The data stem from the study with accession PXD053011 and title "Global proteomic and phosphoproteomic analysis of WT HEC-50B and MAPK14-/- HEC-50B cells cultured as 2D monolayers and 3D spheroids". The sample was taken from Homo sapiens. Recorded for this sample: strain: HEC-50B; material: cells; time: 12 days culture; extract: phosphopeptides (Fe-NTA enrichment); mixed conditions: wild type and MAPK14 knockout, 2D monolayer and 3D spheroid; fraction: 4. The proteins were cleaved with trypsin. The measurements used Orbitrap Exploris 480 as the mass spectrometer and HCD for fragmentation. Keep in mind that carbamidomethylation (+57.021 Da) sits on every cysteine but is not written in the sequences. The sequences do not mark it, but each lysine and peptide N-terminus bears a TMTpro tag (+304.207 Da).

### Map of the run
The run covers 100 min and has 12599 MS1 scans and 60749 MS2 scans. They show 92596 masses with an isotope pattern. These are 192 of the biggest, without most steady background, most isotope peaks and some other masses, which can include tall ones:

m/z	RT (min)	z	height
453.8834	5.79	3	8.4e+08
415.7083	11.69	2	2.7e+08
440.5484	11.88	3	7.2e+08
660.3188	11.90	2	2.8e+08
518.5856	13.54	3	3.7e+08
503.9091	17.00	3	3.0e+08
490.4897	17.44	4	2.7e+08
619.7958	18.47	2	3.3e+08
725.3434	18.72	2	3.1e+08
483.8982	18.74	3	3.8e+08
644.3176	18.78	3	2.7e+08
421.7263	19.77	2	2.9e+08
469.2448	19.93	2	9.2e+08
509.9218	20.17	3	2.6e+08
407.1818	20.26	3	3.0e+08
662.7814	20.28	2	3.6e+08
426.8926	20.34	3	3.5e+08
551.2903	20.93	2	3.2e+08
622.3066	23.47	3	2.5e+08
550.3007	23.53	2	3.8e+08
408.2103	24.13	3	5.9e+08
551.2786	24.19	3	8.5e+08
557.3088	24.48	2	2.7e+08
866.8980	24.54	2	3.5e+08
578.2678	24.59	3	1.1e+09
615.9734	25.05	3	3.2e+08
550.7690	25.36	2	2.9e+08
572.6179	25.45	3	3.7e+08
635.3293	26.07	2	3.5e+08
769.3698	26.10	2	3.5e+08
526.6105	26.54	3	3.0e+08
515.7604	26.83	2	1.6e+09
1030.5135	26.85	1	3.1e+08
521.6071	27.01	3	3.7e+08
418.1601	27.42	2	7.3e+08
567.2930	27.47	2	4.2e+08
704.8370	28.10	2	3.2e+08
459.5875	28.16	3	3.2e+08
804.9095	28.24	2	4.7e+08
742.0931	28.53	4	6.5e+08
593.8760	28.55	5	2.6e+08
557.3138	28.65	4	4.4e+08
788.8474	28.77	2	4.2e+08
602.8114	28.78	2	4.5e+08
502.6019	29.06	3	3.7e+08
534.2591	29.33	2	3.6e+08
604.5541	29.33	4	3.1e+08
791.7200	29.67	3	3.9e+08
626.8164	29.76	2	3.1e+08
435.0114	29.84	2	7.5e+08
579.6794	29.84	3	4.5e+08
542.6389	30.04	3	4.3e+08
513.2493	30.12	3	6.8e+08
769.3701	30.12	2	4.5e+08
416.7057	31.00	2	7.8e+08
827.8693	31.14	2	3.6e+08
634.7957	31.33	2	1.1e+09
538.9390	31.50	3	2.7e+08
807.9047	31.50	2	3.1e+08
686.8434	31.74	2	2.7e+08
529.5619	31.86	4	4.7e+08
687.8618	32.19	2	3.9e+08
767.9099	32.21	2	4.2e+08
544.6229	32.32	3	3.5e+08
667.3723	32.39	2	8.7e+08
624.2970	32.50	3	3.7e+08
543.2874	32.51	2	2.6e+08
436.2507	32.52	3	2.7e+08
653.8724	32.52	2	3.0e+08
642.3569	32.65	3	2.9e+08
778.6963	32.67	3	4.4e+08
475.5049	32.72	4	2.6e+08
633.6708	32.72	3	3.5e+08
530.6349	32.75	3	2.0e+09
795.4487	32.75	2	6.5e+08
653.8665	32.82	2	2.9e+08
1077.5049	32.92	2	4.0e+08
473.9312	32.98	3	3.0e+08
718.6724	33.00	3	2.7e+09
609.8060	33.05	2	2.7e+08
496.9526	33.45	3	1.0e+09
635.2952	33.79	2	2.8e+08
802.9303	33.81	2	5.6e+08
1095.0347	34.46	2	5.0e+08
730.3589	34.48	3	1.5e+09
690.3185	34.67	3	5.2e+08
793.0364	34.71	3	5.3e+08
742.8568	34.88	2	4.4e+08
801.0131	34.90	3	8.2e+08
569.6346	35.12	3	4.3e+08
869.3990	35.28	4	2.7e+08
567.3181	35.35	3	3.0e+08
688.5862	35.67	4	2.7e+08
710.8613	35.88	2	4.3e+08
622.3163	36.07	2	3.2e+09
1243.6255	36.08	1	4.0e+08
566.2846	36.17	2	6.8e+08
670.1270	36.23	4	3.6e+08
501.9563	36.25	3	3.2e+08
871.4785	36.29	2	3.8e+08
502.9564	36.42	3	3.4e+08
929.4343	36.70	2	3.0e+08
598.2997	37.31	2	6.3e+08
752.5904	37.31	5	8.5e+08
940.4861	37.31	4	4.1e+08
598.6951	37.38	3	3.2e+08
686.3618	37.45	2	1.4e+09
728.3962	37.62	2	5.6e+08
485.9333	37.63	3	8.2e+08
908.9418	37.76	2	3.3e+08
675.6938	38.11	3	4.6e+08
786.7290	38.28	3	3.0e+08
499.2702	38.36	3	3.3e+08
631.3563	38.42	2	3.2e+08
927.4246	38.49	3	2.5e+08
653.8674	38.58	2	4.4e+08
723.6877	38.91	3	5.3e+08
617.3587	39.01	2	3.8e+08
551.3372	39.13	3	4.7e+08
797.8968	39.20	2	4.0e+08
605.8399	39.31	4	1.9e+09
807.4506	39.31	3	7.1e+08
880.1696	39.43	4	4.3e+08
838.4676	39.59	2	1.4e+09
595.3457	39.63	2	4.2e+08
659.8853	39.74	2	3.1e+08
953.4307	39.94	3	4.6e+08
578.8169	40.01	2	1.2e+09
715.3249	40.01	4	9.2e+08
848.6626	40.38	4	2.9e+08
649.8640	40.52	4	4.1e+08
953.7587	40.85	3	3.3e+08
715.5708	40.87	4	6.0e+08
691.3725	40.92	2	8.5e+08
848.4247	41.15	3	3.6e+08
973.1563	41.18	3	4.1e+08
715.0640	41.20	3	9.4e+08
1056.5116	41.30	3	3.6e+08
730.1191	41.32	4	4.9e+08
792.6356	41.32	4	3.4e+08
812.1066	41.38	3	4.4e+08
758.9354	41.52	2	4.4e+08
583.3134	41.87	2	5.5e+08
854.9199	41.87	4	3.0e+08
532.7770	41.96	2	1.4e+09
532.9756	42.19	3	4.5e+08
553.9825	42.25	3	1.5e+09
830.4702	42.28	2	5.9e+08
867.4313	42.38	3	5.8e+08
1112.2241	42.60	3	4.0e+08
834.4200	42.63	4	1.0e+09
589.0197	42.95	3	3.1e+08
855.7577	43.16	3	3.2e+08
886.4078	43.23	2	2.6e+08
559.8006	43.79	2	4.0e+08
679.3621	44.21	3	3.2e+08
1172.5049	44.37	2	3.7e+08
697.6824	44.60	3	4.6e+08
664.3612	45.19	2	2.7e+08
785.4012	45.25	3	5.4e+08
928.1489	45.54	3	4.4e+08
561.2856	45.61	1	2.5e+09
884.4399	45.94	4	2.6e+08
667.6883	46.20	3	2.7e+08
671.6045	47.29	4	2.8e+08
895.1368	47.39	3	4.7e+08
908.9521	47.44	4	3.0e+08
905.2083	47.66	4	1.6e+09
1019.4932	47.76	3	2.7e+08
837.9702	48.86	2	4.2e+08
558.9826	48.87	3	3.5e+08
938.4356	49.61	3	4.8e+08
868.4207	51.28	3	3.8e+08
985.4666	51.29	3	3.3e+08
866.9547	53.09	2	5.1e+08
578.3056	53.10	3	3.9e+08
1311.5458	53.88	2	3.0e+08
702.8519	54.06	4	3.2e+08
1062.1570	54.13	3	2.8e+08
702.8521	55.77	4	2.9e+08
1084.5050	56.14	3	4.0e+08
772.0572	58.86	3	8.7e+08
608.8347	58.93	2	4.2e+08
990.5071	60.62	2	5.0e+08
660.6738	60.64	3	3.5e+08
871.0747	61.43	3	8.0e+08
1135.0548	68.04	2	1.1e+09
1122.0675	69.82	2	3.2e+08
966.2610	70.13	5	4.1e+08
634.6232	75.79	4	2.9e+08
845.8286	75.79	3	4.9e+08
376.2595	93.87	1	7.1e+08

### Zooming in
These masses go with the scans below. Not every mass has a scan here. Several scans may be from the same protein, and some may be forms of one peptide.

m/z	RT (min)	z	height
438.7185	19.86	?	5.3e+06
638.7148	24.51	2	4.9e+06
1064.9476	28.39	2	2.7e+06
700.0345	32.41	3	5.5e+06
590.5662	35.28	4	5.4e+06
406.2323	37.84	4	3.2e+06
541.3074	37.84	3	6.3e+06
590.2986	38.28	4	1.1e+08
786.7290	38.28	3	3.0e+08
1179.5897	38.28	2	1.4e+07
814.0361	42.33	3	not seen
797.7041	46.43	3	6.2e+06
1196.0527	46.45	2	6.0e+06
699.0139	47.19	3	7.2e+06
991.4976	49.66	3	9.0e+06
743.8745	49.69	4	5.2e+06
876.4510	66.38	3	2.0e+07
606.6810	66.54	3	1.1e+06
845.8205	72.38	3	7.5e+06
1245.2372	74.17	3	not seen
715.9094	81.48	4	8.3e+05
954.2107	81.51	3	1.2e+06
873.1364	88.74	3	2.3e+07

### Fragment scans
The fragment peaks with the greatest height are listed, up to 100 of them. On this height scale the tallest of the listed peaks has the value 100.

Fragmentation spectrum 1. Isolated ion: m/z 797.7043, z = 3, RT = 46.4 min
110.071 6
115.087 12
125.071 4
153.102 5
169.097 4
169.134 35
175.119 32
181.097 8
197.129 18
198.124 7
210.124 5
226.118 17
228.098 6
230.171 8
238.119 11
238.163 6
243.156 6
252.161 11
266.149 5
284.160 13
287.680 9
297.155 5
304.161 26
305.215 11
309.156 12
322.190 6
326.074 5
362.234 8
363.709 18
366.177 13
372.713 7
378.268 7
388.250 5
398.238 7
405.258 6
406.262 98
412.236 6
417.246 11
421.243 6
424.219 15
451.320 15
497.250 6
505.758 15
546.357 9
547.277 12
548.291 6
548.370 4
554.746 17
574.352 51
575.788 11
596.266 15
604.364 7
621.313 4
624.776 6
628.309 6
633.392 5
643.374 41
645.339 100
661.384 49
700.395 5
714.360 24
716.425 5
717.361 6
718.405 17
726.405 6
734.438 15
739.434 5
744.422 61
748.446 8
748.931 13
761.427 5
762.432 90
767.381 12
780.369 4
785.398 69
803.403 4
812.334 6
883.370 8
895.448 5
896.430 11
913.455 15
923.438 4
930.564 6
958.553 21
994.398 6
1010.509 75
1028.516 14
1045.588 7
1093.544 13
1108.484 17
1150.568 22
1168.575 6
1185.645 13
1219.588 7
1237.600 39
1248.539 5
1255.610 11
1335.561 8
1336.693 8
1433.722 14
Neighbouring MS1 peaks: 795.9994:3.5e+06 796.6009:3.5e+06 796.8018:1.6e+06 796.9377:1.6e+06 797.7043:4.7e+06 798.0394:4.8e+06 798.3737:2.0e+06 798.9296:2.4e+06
Ion assignments: 175.119 is y1; 304.161 is y2; 417.246 is y3; 548.291 is y4; 645.339 is y5; 812.334 is y6; 883.370 is y7; 1108.484 is y9; 554.746 is y9^2+; 406.262 is b1; 574.352 is b3; 661.384 is b4; 762.432 is b5; 958.553 is b7; 1045.588 is b8; 628.309 is y5-NH3; 714.360 is y6-H3PO4; 785.398 is y7-H3PO4; 913.455 is y8-H3PO4; 994.398 is y8-NH3; 1010.509 is y9-H3PO4; 505.758 is y9-H3PO4^2+; 596.266 is y10-H3PO4^2+; 1248.539 is y11-H3PO4; 624.776 is y11-H3PO4^2+; 643.374 is b4-H2O; 744.422 is b5-H2O; 1185.645 is b10-H3PO4; 378.268 is a1; 546.357 is a3; 633.392 is a4; 734.438 is a5; 930.564 is a7; 169.097 is internal-PA; 169.134 is internal-PV-CO; 197.129 is internal-PV; 198.124 is internal-PQ-CO; 226.118 is internal-PQ; 266.149 is internal-PVS-H2O; 284.160 is internal-PVS; 297.155 is internal-PQA; 326.074 is internal-SGT[Phospho]; 305.215 is tag ion
Interpretation: TPASTPVSGT[Phospho]PQAS[Phospho]PMIER
How sure: 0.95
Alternatives: none found
From: BAR/IMD domain-containing adapter protein 2-like 1 (BAIAP2L1, Q9UHR4)

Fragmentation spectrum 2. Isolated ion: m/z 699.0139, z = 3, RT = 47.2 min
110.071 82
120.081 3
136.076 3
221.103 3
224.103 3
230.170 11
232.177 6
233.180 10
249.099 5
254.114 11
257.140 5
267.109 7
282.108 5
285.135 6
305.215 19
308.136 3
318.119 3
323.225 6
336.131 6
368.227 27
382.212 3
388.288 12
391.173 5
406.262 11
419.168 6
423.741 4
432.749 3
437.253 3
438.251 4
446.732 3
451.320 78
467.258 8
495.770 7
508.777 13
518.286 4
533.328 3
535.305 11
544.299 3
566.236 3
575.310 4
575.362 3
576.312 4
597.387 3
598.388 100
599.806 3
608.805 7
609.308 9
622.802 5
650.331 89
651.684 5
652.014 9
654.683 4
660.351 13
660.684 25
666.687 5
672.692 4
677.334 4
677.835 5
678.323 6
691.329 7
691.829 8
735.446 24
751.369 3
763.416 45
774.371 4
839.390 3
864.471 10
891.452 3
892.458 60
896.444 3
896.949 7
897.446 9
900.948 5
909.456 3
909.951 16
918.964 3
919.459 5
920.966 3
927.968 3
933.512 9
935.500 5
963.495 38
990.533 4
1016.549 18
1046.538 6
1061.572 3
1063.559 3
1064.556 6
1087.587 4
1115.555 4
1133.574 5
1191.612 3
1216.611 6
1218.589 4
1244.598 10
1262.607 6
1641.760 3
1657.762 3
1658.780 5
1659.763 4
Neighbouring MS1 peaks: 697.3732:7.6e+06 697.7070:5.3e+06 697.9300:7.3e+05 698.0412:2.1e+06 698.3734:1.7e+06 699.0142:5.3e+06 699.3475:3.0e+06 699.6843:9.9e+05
Ion assignments: 451.320 is y1; 598.388 is y2; 735.446 is y3; 368.227 is y3^2+; 432.749 is y4^2+; 406.262 is b1; 535.305 is b2; 650.331 is b3; 763.416 is b4; 892.458 is b5; 963.495 is b6; 423.741 is y4-H2O^2+; 933.512 is y5-H3PO4; 467.258 is y5-H3PO4^2+; 1046.538 is b7-H2O; 1133.574 is b8-H3PO4; 1262.607 is b9-H3PO4; 935.500 is a6; 249.099 is internal-EH-H2O; 257.140 is internal-HF-CO; 267.109 is internal-EH; 285.135 is internal-HF; 110.071 is immonium H; 120.081 is immonium F; 305.215 is tag ion
Interpretation: TEDLEATS[Phospho]EHFK
How sure: 0.98
Alternatives: none found
From: Vesicle-associated membrane protein 8 (VAMP8, Q9BV40)

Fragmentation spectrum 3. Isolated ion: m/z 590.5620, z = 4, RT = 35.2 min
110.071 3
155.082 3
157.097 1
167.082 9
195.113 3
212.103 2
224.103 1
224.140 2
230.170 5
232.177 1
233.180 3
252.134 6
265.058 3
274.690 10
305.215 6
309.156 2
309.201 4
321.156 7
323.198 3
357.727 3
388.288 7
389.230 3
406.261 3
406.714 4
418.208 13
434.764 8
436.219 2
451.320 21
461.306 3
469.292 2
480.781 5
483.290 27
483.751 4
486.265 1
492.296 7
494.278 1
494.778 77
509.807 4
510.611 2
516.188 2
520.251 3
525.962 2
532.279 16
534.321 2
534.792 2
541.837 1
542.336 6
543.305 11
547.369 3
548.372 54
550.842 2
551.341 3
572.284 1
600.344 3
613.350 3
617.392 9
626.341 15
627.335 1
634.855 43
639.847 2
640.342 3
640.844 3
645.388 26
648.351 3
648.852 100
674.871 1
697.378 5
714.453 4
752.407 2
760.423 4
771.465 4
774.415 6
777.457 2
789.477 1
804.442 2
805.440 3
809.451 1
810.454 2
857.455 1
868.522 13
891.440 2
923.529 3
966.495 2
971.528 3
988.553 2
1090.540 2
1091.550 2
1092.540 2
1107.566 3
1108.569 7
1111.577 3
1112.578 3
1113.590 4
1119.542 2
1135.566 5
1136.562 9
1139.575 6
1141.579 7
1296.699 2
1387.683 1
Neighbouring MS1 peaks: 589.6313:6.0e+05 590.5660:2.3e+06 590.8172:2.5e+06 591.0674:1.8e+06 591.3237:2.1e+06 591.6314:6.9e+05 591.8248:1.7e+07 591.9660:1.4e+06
Ion assignments: 451.320 is y1; 548.372 is y2; 274.690 is y2^2+; 406.714 is y4^2+; 966.495 is y6; 483.751 is y6^2+; 532.279 is y7^2+; 406.261 is b1; 534.321 is b2; 777.457 is b4; 389.230 is b4^2+; 988.553 is b7; 494.778 is b7^2+; 543.305 is b8^2+; 1296.699 is b10; 648.852 is b10^2+; 697.378 is b11^2+; 774.415 is b13^2+; 617.392 is y3-H3PO4; 309.201 is y3-H3PO4^2+; 714.453 is y4-H3PO4; 357.727 is y4-H3PO4^2+; 771.465 is y5-H3PO4; 868.522 is y6-H3PO4; 434.764 is y6-H3PO4^2+; 483.290 is y7-H3PO4^2+; 760.423 is b4-NH3; 971.528 is b7-NH3; 486.265 is b7-NH3^2+; 534.792 is b8-NH3^2+; 639.847 is b10-H2O^2+; 640.342 is b10-NH3^2+; 857.455 is b15-H3PO4^2+; 155.082 is internal-PG; 195.113 is internal-PP; 212.103 is internal-PN; 252.134 is internal-GPP; 265.058 is internal-PS[Phospho]; 309.156 is internal-PPN; 516.188 is internal-PPGPS[Phospho]; 520.251 is internal-PGGPPN; 305.215 is tag ion; 640.844 is b10-NH3^2+ M+1
Interpretation: TQSRPGGPPNPPGPS[Phospho]PK
How sure: 0.90
Alternatives: none found
From: Protein Wiz (WIZ, O95785)

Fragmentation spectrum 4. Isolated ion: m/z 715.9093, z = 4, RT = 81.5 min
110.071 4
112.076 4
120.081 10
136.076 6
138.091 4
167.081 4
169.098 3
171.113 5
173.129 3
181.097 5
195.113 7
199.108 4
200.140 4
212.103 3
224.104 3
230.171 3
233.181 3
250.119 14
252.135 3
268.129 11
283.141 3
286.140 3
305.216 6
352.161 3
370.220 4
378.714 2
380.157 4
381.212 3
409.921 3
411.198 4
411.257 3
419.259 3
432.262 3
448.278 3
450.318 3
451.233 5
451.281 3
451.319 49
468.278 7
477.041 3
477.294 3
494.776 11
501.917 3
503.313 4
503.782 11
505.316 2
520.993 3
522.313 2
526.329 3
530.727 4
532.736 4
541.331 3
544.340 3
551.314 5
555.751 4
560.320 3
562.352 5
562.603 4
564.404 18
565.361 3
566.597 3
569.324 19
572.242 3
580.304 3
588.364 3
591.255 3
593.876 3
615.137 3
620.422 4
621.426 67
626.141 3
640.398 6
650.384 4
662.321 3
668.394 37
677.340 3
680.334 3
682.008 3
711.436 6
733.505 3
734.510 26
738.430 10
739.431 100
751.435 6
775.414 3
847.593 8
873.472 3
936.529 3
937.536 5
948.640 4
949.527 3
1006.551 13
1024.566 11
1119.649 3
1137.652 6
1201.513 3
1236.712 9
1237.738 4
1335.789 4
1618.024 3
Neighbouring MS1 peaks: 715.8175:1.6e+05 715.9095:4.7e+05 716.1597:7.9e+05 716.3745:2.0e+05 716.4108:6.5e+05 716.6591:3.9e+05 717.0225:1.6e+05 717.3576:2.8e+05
Ion assignments: 451.319 is y1; 564.404 is y2; 621.426 is y3; 734.510 is y4; 847.593 is y5; 948.640 is y6; 468.278 is b1; 569.324 is b2; 668.394 is b3; 739.431 is b4; 937.536 is b6; 1024.566 is b7; 1137.652 is b8; 1236.712 is b9; 1335.789 is b10; 593.876 is y8-H2O^2+; 551.314 is b2-H2O; 650.384 is b3-H2O; 1006.551 is b7-H2O; 1119.649 is b8-H2O; 541.331 is a2; 640.398 is a3; 711.436 is a4; 169.098 is internal-AP; 171.113 is internal-VA; 181.097 is internal-PT-H2O; 199.108 is internal-PT; 268.129 is internal-PTS-H2O; 283.141 is internal-PGQ; 286.140 is internal-PTS; 411.198 is internal-PGQQ; 136.076 is immonium Y; 305.216 is tag ion
Interpretation: YTVAPTSLVVS[Phospho]PGQQTLLGLK
How sure: 0.98
Alternatives: none found
From: Transmembrane protein 209 (TMEM209, Q96SK2)

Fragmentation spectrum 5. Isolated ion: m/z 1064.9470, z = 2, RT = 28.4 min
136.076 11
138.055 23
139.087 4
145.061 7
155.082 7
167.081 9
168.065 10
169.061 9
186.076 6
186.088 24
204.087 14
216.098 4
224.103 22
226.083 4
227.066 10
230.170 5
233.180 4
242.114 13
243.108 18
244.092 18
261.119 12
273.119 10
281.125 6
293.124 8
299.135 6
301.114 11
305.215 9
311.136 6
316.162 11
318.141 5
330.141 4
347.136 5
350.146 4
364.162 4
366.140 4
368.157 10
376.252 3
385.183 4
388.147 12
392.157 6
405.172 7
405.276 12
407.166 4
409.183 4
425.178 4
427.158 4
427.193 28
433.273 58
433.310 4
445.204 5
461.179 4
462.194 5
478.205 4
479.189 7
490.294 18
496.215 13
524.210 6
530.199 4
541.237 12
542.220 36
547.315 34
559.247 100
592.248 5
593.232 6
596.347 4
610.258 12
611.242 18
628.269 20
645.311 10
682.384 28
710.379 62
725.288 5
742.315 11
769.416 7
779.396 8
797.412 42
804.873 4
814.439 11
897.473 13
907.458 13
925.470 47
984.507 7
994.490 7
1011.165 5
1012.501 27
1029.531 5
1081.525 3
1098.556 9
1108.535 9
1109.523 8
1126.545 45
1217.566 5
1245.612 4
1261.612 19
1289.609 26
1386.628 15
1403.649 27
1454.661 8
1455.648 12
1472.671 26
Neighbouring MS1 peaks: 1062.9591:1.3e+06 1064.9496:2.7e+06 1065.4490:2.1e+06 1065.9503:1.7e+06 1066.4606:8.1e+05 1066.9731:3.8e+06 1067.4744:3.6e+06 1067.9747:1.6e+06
Ion assignments: 261.119 is y2; 318.141 is y3; 405.172 is y4; 462.194 is y5; 559.247 is y6; 433.273 is b1; 490.294 is b2; 547.315 is b3; 710.379 is b4; 797.412 is b5; 925.470 is b6; 1012.501 is b7; 1126.545 is b8; 1289.609 is b9; 1403.649 is b10; 243.108 is y2-H2O; 244.092 is y2-NH3; 301.114 is y3-NH3; 388.147 is y4-NH3; 541.237 is y6-H2O; 542.220 is y6-NH3; 628.269 is y7-H3PO4; 742.315 is y8-H3PO4; 779.396 is b5-H2O; 907.458 is b6-H2O; 994.490 is b7-H2O; 1108.535 is b8-H2O; 1109.523 is b8-NH3; 1386.628 is b10-NH3; 1472.671 is b11-H3PO4; 405.276 is a1; 682.384 is a4; 769.416 is a5; 897.473 is a6; 984.507 is a7; 1098.556 is a8; 1261.612 is a9; 145.061 is internal-GS; 155.082 is internal-PG; 186.088 is internal-GQ; 216.098 is internal-SQ; 224.103 is internal-PGS-H2O; 242.114 is internal-PGS; 273.119 is internal-SGQ; 299.135 is internal-PGSG; 330.141 is internal-QSN; 392.157 is internal-NYN; 427.193 is internal-PGSGQ; 479.189 is internal-SNYN; 136.076 is immonium Y; 305.215 is tag ion
Interpretation: QGGYSQSNYNS[Phospho]PGSGQN
How sure: 0.99
Alternatives: none found
From: Interleukin enhancer-binding factor 3 (ILF3, Q12906)

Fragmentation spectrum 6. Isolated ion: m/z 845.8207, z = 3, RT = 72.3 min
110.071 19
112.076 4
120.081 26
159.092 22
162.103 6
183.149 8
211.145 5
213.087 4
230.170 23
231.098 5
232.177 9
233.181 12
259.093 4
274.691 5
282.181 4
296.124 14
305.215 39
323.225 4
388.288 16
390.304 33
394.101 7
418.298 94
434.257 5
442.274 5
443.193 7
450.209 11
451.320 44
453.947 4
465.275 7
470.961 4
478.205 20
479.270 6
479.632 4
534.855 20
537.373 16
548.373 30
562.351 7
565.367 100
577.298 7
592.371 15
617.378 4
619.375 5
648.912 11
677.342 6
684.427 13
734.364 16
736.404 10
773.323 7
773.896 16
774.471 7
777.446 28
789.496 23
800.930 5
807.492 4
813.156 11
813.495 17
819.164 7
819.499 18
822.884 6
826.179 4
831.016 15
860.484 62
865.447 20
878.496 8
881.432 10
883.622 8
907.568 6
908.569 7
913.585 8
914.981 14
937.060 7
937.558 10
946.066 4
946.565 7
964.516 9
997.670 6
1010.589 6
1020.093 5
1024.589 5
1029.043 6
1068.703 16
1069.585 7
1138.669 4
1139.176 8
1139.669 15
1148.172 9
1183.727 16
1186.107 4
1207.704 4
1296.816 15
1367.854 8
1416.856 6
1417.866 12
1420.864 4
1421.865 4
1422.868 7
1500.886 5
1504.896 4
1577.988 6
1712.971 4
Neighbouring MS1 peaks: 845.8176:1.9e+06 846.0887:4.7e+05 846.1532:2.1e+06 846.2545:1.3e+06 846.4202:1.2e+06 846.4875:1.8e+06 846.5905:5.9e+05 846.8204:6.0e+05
Ion assignments: 451.320 is y1; 883.622 is y2; 997.670 is y3; 1068.703 is y4; 534.855 is y4^2+; 1183.727 is y5; 592.371 is y5^2+; 1296.816 is y6; 648.912 is y6^2+; 1367.854 is y7; 684.427 is y7^2+; 1577.988 is y9; 789.496 is y9^2+; 418.298 is b1; 565.367 is b2; 777.446 is b4; 831.016 is y10-H3PO4^2+; 937.060 is y12-H3PO4^2+; 1010.589 is y13-H3PO4^2+; 860.484 is b5-H3PO4; 390.304 is a1; 537.373 is a2; 813.156 is parent-H3PO4^3+; 183.149 is internal-PL-CO; 211.145 is internal-PL; 213.087 is internal-PD; 282.181 is internal-PLA; 394.101 is internal-PDT[Phospho]; 120.081 is immonium F; 305.215 is tag ion; 813.495 is parent-H3PO4^3+ M+1; 937.558 is y12-H3PO4^2+ M+1
Interpretation: LFPDT[Phospho]PLALDANKK
How sure: 0.99
Alternatives: none found
From: Interleukin enhancer-binding factor 3 (ILF3, Q12906)

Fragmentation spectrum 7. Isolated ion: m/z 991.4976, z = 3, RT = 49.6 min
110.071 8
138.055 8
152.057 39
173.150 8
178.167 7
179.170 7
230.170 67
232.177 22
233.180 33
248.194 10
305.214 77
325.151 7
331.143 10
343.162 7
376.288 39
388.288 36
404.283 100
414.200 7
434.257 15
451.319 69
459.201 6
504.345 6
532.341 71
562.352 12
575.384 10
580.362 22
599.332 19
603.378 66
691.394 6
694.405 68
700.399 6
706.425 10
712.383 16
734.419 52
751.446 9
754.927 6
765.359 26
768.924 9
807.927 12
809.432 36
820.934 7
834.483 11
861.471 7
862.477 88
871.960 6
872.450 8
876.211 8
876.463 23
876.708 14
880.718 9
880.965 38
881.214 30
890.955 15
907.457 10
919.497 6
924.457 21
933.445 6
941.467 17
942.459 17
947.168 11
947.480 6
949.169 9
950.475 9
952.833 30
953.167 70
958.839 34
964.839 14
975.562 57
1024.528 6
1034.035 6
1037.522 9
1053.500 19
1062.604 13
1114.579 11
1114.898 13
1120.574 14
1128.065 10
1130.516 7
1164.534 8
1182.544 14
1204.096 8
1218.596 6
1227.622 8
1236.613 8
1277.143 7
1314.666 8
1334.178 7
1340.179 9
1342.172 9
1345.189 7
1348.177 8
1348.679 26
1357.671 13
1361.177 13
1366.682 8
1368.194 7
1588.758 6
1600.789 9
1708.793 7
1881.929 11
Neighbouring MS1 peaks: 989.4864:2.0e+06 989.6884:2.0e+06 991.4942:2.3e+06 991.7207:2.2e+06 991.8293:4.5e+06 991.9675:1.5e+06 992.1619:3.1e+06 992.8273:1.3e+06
Ion assignments: 451.319 is y1; 580.362 is y2; 694.405 is y3; 809.432 is y4; 924.457 is y5; 1053.500 is y6; 1182.544 is y7; 807.927 is y8^2+; 872.450 is y9^2+; 404.283 is b1; 532.341 is b2; 603.378 is b3; 734.419 is b4; 862.477 is b5; 975.562 is b6; 562.352 is y2-H2O; 1164.534 is y7-H2O; 950.475 is y11-H3PO4^2+; 376.288 is a1; 504.345 is a2; 575.384 is a3; 706.425 is a4; 834.483 is a5; 958.839 is parent-H3PO4^3+; 331.143 is internal-QAM; 459.201 is internal-QAMQ; 691.394 is internal-EKE; 305.214 is tag ion
Interpretation: VQAMQISS[Phospho]EKEEDDNEK
How sure: 0.90
Alternatives: VQAMQIS[Phospho]SEKEEDDNEK (0.10)
The fragments leave the site open.
From: Protein CDV3 homolog (CDV3, Q9UKY7)

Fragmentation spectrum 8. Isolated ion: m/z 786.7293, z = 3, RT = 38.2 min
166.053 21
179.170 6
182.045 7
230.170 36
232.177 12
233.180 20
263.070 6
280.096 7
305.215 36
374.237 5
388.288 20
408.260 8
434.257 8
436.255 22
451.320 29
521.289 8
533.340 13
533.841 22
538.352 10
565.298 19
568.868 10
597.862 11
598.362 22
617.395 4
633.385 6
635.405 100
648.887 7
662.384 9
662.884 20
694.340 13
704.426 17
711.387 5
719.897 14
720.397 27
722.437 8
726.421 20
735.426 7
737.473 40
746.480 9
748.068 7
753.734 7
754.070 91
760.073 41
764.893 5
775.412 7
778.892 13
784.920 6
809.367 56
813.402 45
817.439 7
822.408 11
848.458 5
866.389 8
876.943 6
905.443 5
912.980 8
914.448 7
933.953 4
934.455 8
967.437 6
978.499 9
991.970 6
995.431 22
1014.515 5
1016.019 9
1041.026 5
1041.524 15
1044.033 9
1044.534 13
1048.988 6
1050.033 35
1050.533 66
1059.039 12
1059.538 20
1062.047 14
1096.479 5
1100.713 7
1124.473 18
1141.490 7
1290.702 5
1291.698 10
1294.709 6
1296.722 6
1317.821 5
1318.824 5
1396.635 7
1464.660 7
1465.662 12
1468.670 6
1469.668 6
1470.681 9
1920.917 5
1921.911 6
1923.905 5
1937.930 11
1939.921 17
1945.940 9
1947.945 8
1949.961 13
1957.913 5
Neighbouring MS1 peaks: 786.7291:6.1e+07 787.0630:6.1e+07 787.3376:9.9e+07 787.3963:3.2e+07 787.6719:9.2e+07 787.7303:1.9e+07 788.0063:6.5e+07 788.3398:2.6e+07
Ion assignments: 451.320 is y1; 538.352 is y2; 635.405 is y3; 775.412 is y8^2+; 436.255 is b1; 565.298 is b2; 694.340 is b3; 809.367 is b4; 866.389 is b5; 995.431 is b6; 1124.473 is b7; 778.892 is b8^2+; 617.395 is y3-H2O; 704.426 is y4-H3PO4; 568.868 is y5-H3PO4^2+; 633.385 is y6-H3PO4^2+; 726.421 is y8-H3PO4^2+; 848.458 is y10-H3PO4^2+; 912.980 is y11-H3PO4^2+; 813.402 is b9-H3PO4^2+; 905.443 is b11-H3PO4^2+; 408.260 is a1; 967.437 is a6; 1096.479 is a7; 754.070 is parent-H3PO4^3+; 305.215 is tag ion
Interpretation: MEEDGEEKS[Phospho]PSK
How sure: 0.99
Alternatives: none found
From: Interleukin enhancer-binding factor 3 (ILF3, Q12906)

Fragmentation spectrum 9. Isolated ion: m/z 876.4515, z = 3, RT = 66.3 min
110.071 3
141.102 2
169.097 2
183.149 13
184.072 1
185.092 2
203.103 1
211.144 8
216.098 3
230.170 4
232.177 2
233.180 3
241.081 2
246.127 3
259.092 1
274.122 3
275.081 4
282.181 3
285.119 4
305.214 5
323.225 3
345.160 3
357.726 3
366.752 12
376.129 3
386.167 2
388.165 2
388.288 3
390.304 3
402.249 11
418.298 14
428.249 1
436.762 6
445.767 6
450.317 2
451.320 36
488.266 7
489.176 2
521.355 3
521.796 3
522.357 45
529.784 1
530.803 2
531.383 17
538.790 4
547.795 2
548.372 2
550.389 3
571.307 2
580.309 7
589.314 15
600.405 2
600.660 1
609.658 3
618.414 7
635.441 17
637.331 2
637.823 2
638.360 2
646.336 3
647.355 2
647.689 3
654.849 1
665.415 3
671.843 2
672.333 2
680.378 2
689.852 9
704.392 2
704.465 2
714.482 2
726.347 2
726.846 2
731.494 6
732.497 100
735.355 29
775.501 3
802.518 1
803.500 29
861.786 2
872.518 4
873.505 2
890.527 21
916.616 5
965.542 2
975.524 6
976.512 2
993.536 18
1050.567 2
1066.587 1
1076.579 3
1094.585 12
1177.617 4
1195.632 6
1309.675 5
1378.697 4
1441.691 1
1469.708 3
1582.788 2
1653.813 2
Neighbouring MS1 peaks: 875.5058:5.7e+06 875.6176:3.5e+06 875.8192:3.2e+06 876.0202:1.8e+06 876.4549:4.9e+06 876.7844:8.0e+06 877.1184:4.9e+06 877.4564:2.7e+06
Ion assignments: nothing assigned
Interpretation: unidentified

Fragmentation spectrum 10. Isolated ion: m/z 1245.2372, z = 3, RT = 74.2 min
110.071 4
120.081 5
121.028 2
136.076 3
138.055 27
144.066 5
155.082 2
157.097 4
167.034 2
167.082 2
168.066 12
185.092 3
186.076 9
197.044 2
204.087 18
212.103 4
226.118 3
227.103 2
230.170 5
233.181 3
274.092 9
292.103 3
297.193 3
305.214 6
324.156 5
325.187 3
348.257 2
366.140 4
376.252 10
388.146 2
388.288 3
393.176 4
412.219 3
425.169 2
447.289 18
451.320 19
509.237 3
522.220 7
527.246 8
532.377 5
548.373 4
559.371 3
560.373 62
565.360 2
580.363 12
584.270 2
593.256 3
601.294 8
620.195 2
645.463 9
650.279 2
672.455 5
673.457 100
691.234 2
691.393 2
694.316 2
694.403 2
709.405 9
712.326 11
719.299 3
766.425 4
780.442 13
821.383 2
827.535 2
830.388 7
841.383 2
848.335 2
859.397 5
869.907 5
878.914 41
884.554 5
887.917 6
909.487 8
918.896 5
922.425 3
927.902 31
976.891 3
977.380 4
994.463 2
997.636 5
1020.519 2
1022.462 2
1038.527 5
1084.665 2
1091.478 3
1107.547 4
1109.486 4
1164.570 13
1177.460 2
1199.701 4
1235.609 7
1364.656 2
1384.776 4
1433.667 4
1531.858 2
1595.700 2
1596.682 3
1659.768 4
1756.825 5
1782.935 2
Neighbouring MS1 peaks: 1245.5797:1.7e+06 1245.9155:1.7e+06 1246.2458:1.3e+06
Ion assignments: 451.320 is y1; 580.363 is y2; 709.405 is y3; 780.442 is y4; 909.487 is y5; 1038.527 is y6; 976.891 is y14^2+; 376.252 is b1; 447.289 is b2; 560.373 is b3; 673.457 is b4; 827.535 is b6; 884.554 is b7; 997.636 is b8; 1084.665 is b9; 1199.701 is b10; 1384.776 is b12; 1531.858 is b13; 691.393 is y3-H2O; 1020.519 is y6-H2O; 1107.547 is y7-H3PO4; 1164.570 is y8-H3PO4; 1235.609 is y9-H3PO4; 1364.656 is y10-H3PO4; 927.902 is y14-H3PO4^2+; 348.257 is a1; 532.377 is a3; 645.463 is a4; 155.082 is internal-PG; 157.097 is internal-SP-CO; 167.082 is internal-SP-H2O; 185.092 is internal-SP; 212.103 is internal-PGG; 227.103 is internal-PE; 324.156 is internal-PPE; 325.187 is internal-IPGG; 388.146 is internal-SDGQ; 412.219 is internal-PGGLS; 527.246 is internal-PGGLSD; 620.195 is internal-PPES[Phospho]E; 691.234 is internal-PPES[Phospho]EA; 120.081 is immonium F; 136.076 is immonium Y; 305.214 is tag ion
Interpretation: AALIPGGLSDGQFYSPPES[Phospho]EAGS[Phospho]EEAEEK
How sure: 0.65
Alternatives: AALIPGGLSDGQFYS[Phospho]PPESEAGS[Phospho]EEAEEK (0.30)
The fragments leave the site open.
From: STARD3 N-terminal-like protein (STARD3NL, O95772)

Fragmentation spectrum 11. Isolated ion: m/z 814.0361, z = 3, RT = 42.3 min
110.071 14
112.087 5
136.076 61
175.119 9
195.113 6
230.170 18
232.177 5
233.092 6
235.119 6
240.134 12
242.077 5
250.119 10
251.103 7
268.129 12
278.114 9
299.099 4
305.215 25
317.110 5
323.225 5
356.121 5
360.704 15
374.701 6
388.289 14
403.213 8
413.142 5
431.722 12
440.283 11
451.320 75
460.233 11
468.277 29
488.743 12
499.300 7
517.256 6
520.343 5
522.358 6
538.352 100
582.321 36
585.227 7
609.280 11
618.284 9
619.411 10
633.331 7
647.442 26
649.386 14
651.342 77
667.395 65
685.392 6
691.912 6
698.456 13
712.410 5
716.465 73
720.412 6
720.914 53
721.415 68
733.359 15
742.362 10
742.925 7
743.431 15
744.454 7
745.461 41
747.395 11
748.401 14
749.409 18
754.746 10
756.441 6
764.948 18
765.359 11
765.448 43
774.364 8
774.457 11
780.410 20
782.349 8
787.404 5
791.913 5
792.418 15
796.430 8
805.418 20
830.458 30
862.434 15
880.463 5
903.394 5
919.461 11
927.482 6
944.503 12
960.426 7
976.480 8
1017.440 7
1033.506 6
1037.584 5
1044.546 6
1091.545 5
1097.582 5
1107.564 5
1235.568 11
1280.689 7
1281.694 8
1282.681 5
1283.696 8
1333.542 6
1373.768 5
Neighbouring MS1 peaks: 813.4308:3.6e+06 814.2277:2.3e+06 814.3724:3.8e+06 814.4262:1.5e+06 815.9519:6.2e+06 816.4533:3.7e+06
Ion assignments: 451.320 is y1; 538.352 is y2; 667.395 is y3; 830.458 is y4; 944.503 is y5; 1107.564 is y6; 468.277 is b1; 582.321 is b2; 903.394 is b5; 1017.440 is b7; 1333.542 is b11; 520.343 is y2-H2O; 649.386 is y3-H2O; 927.482 is y5-NH3; 651.342 is b3-H3PO4; 748.401 is b4-H3PO4; 805.418 is b5-H3PO4; 862.434 is b6-H3PO4; 919.461 is b7-H3PO4; 976.480 is b8-H3PO4; 1033.506 is b9-H3PO4; 1235.568 is b11-H3PO4; 440.283 is a1; 250.119 is internal-YN-CO; 278.114 is internal-YN; 317.110 is internal-GGSD; 136.076 is immonium Y; 305.215 is tag ion
Interpretation: YNS[Phospho]PGGGGGSDYNYESK
How sure: 0.99
Alternatives: none found
From: Interleukin enhancer-binding factor 3 (ILF3, Q12906)

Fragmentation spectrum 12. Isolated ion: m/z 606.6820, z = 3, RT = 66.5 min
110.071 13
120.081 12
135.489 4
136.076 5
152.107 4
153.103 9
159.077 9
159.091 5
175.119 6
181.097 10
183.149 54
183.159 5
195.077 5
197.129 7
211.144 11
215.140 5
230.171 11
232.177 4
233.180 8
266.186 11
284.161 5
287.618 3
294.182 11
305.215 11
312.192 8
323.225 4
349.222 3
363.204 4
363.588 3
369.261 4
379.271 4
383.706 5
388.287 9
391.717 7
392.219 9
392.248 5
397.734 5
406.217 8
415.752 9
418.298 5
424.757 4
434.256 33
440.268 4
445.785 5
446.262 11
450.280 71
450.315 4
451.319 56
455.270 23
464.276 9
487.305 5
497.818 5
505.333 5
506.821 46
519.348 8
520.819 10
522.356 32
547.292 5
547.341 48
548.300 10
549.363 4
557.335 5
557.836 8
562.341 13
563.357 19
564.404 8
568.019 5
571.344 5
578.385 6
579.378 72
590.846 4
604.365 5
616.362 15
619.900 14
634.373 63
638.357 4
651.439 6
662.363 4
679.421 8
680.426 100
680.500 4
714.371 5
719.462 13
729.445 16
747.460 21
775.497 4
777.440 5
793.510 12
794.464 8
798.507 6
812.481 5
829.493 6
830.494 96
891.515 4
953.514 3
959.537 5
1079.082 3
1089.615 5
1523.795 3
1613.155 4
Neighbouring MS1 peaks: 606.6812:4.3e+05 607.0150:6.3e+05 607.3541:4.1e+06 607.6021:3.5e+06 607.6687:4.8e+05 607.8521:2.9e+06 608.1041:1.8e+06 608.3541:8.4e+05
Ion assignments: 451.319 is y1; 522.356 is y2; 579.378 is y3; 680.426 is y4; 793.510 is y5; 445.785 is y6^2+; 434.256 is b1; 547.341 is b2; 634.373 is b3; 747.460 is b4; 505.333 is y2-NH3; 775.497 is y5-H2O; 487.305 is y7-H3PO4^2+; 616.362 is b3-H2O; 729.445 is b4-H2O; 830.494 is b5-H3PO4; 519.348 is a2; 719.462 is a4; 159.077 is internal-TG; 183.149 is internal-PI-CO; 197.129 is internal-IT-H2O; 211.144 is internal-PI; 215.140 is internal-IT; 294.182 is internal-PIT-H2O; 312.192 is internal-PIT; 305.215 is tag ion
Interpretation: ELSLT[Phospho]PITGAK
How sure: 0.99
Alternatives: none found
From: Protein Wiz (WIZ, O95785)

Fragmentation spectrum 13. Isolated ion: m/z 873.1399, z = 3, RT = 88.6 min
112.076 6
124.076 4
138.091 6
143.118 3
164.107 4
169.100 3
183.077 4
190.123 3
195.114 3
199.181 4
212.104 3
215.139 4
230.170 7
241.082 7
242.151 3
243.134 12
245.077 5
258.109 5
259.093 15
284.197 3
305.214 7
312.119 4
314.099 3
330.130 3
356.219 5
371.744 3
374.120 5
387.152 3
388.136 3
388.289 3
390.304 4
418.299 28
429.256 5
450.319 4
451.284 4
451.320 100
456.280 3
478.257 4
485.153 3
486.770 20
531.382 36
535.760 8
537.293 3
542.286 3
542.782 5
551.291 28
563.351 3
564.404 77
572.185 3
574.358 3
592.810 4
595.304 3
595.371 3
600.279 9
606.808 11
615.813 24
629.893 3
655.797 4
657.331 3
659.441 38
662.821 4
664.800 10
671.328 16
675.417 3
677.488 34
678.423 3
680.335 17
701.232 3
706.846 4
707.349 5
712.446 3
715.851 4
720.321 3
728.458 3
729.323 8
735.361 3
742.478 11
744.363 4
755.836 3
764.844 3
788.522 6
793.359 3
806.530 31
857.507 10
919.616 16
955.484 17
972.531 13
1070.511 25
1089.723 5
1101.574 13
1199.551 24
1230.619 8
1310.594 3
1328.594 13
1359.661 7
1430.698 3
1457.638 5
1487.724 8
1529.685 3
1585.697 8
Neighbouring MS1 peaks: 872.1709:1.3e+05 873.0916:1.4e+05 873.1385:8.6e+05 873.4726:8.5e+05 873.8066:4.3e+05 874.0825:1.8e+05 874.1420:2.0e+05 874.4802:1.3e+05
Ion assignments: 451.320 is y1; 564.404 is y2; 677.488 is y3; 806.530 is y4; 919.616 is y5; 1089.723 is y7; 418.299 is b1; 531.382 is b2; 659.441 is b3; 955.484 is b5; 1070.511 is b6; 1199.551 is b7; 1328.594 is b8; 1457.638 is b9; 1585.697 is b11; 788.522 is y4-H2O; 742.478 is b4-H3PO4; 857.507 is b5-H3PO4; 972.531 is b6-H3PO4; 1101.574 is b7-H3PO4; 1230.619 is b8-H3PO4; 1310.594 is b8-H2O; 1359.661 is b9-H3PO4; 1430.698 is b10-H3PO4; 1487.724 is b11-H3PO4; 390.304 is a1; 215.139 is internal-LE-CO; 241.082 is internal-EE-H2O; 242.151 is internal-LQ; 243.134 is internal-LE; 245.077 is internal-DE; 258.109 is internal-EAG; 259.093 is internal-EE; 284.197 is internal-GLL; 312.119 is internal-EEA-H2O; 330.130 is internal-EEA; 356.219 is internal-LLE; 374.120 is internal-DEE; 387.152 is internal-EEAG; 388.136 is internal-EEE; 305.214 is tag ion
Interpretation: LLQT[Phospho]DDEEEAGLLELLK
How sure: 0.90
Alternatives: none found
From: Exportin-2 (CSE1L, P55060)

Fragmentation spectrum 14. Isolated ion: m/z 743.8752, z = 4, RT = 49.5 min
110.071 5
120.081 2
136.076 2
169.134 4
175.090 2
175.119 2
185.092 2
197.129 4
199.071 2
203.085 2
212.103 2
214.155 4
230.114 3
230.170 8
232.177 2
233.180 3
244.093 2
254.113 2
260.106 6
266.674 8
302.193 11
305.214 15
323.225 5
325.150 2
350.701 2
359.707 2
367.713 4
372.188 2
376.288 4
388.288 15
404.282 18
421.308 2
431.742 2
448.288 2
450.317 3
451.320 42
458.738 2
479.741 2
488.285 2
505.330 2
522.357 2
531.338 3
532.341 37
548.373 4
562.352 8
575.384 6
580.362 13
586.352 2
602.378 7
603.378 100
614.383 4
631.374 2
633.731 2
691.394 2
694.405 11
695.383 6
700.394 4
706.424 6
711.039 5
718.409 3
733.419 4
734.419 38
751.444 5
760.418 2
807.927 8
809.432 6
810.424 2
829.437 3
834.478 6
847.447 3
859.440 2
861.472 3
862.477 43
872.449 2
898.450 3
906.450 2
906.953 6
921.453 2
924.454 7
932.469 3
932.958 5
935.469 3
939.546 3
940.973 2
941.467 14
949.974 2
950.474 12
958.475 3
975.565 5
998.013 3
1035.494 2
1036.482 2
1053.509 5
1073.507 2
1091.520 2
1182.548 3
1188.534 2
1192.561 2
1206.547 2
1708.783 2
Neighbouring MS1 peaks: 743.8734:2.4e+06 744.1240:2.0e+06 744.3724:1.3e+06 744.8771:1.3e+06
The same neutral mass as scan 7, at another charge and at about the same time. Shared peaks include that scan's y2, y3, y4, y5, y6, y7, y8^2+ and y9^2+.
Ion assignments: 451.320 is y1; 580.362 is y2; 694.405 is y3; 809.432 is y4; 924.454 is y5; 1053.509 is y6; 1182.548 is y7; 807.927 is y8^2+; 872.449 is y9^2+; 404.282 is b1; 532.341 is b2; 603.378 is b3; 734.419 is b4; 862.477 is b5; 975.565 is b6; 562.352 is y2-H2O; 906.450 is y5-H2O; 1035.494 is y6-H2O; 1036.482 is y6-NH3; 906.953 is y10-H3PO4^2+; 950.474 is y11-H3PO4^2+; 586.352 is b3-NH3; 376.288 is a1; 575.384 is a3; 706.424 is a4; 834.478 is a5; 175.090 is internal-AM-CO; 203.085 is internal-AM; 244.093 is internal-NE; 260.106 is internal-MQ; 691.394 is internal-EKE; 305.214 is tag ion
Interpretation: VQAMQISS[Phospho]EKEEDDNEK
How sure: 0.85
Alternatives: VQAMQIS[Phospho]SEKEEDDNEK (0.10)
The fragments leave the site open.
From: Protein CDV3 homolog (CDV3, Q9UKY7)

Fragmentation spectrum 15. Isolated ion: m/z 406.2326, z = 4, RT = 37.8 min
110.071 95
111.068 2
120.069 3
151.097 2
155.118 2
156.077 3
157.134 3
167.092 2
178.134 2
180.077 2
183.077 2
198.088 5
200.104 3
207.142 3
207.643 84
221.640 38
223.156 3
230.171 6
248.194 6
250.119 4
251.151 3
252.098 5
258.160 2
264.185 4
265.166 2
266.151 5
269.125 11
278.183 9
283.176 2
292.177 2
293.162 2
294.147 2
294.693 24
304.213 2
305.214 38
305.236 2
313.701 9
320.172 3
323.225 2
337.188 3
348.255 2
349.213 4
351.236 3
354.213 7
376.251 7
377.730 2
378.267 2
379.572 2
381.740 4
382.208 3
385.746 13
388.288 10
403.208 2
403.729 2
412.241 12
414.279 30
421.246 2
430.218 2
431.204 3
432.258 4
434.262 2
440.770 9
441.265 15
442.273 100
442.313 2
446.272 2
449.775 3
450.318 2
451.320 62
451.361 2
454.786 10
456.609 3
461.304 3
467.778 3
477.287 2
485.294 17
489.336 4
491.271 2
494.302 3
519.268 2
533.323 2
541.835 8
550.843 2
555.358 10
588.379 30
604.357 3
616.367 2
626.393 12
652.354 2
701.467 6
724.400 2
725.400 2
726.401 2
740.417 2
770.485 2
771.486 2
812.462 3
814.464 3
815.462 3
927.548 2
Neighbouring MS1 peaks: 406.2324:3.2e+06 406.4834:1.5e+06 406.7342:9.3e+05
Ion assignments: 451.320 is y1; 588.379 is y2; 294.693 is y2^2+; 701.467 is y3; 351.236 is y3^2+; 442.273 is b1; 221.640 is b1^2+; 555.358 is b2; 278.183 is b2^2+; 626.393 is b3; 313.701 is b3^2+; 377.730 is b4^2+; 770.485 is y4-H3PO4; 385.746 is y4-H3PO4^2+; 449.775 is y5-H3PO4^2+; 485.294 is y6-H3PO4^2+; 541.835 is y7-H3PO4^2+; 412.241 is b5-H3PO4^2+; 414.279 is a1; 381.740 is parent-H3PO4^4+; 200.104 is internal-AQ; 223.156 is internal-LH-CO; 251.151 is internal-LH; 110.071 is immonium H; 305.214 is tag ion
Interpretation: HLAQS[Phospho]LHK
How sure: 0.99
Alternatives: none found
From: Exportin-2 (CSE1L, P55060)

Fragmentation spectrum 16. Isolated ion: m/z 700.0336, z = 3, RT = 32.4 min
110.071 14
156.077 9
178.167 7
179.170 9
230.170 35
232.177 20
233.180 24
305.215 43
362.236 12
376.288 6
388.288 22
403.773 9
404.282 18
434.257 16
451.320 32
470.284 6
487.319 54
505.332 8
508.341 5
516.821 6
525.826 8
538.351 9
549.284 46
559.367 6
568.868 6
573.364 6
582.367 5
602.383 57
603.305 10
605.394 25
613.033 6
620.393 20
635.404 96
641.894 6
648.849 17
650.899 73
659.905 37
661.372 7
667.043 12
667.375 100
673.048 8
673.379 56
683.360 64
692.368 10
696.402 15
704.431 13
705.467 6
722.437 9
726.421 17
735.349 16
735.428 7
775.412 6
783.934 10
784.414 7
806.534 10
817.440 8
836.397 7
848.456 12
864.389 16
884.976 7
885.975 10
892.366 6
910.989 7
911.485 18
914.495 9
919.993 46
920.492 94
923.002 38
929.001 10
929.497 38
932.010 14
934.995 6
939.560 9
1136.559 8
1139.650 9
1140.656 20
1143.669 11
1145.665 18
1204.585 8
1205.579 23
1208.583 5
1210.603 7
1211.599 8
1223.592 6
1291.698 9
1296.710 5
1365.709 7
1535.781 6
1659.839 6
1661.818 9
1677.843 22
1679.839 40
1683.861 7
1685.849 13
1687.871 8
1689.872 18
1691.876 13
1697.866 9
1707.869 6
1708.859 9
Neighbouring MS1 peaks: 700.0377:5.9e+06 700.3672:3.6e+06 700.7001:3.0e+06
Against scan 8, this peptide measures about 260.09 Da lighter. Shared peaks include that scan's y1, y2, y3 and y8^2+. Moved by the same mass, divided by the ion's charge: scan 8's b3 to 434.257 (b1 here), b4 to 549.284 (b2 here), b6 to 735.349 (b4 here), b7 to 864.389 (b5 here), b8^2+ to 648.849 (b6^2+ here).
Ion assignments: 451.320 is y1; 538.351 is y2; 635.404 is y3; 775.412 is y8^2+; 434.257 is b1; 549.284 is b2; 735.349 is b4; 864.389 is b5; 648.849 is b6^2+; 704.431 is y4-H3PO4; 568.868 is y5-H3PO4^2+; 673.379 is y6-H2O^2+; 726.421 is y8-H3PO4^2+; 783.934 is y9-H3PO4^2+; 1365.709 is b7-H3PO4; 683.360 is b7-H3PO4^2+; 836.397 is a5; 667.375 is parent-H3PO4^3+; 305.215 is tag ion
Interpretation: EDGEEKS[Phospho]PSK
How sure: 0.99
Alternatives: none found
From: Interleukin enhancer-binding factor 3 (ILF3, Q12906)

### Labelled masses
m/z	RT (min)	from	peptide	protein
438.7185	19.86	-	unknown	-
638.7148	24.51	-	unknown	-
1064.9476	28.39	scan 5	QGGYSQSNYNS[Phospho]PGSGQN	ILF3
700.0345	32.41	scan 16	EDGEEKS[Phospho]PSK	ILF3
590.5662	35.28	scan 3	TQSRPGGPPNPPGPS[Phospho]PK	WIZ
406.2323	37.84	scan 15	HLAQS[Phospho]LHK	CSE1L
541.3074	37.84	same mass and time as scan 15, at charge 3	HLAQS[Phospho]LHK	CSE1L
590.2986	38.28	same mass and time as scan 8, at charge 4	MEEDGEEKS[Phospho]PSK	ILF3
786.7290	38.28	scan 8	MEEDGEEKS[Phospho]PSK	ILF3
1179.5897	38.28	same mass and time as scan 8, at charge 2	MEEDGEEKS[Phospho]PSK	ILF3
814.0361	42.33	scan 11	YNS[Phospho]PGGGGGSDYNYESK	ILF3
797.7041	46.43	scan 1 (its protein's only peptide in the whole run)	TPASTPVSGT[Phospho]PQAS[Phospho]PMIER	BAIAP2L1 (rests on one peptide)
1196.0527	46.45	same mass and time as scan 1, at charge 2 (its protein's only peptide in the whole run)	TPASTPVSGT[Phospho]PQAS[Phospho]PMIER	BAIAP2L1 (rests on one peptide)
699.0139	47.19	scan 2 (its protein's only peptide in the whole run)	TEDLEATS[Phospho]EHFK	VAMP8 (rests on one peptide)
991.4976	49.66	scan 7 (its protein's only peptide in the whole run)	VQAMQISS[Phospho]EKEEDDNEK (site uncertain)	CDV3 (rests on one peptide)
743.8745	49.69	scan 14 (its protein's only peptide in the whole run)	VQAMQISS[Phospho]EKEEDDNEK (site uncertain)	CDV3 (rests on one peptide)
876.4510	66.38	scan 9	unknown	-
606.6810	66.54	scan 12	ELSLT[Phospho]PITGAK	WIZ
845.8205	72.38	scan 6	LFPDT[Phospho]PLALDANKK	ILF3
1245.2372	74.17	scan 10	AALIPGGLSDGQFYSPPES[Phospho]EAGS[Phospho]EEAEEK (site uncertain)	STARD3NL
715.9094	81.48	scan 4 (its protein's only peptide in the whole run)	YTVAPTSLVVS[Phospho]PGQQTLLGLK	TMEM209 (rests on one peptide)
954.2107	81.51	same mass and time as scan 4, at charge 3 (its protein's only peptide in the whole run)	YTVAPTSLVVS[Phospho]PGQQTLLGLK	TMEM209 (rests on one peptide)
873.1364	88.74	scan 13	LLQT[Phospho]DDEEEAGLLELLK	CSE1L

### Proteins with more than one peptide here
- Scans 3 and 12: 2 peptides of Protein Wiz (WIZ, O95785). These scans cover residues 1092-1108 and 1333-1343 of its 1651 residues.
- Scans 5, 6, 8, 11 and 16: 5 peptides of Interleukin enhancer-binding factor 3 (ILF3, Q12906). These scans cover residues 374-385, 588-601, 790-806 and 850-866 of its 894 residues.
- Scans 13 and 15: 2 peptides of Exportin-2 (CSE1L, P55060). These scans cover residues 252-268 and 927-934 of its 971 residues.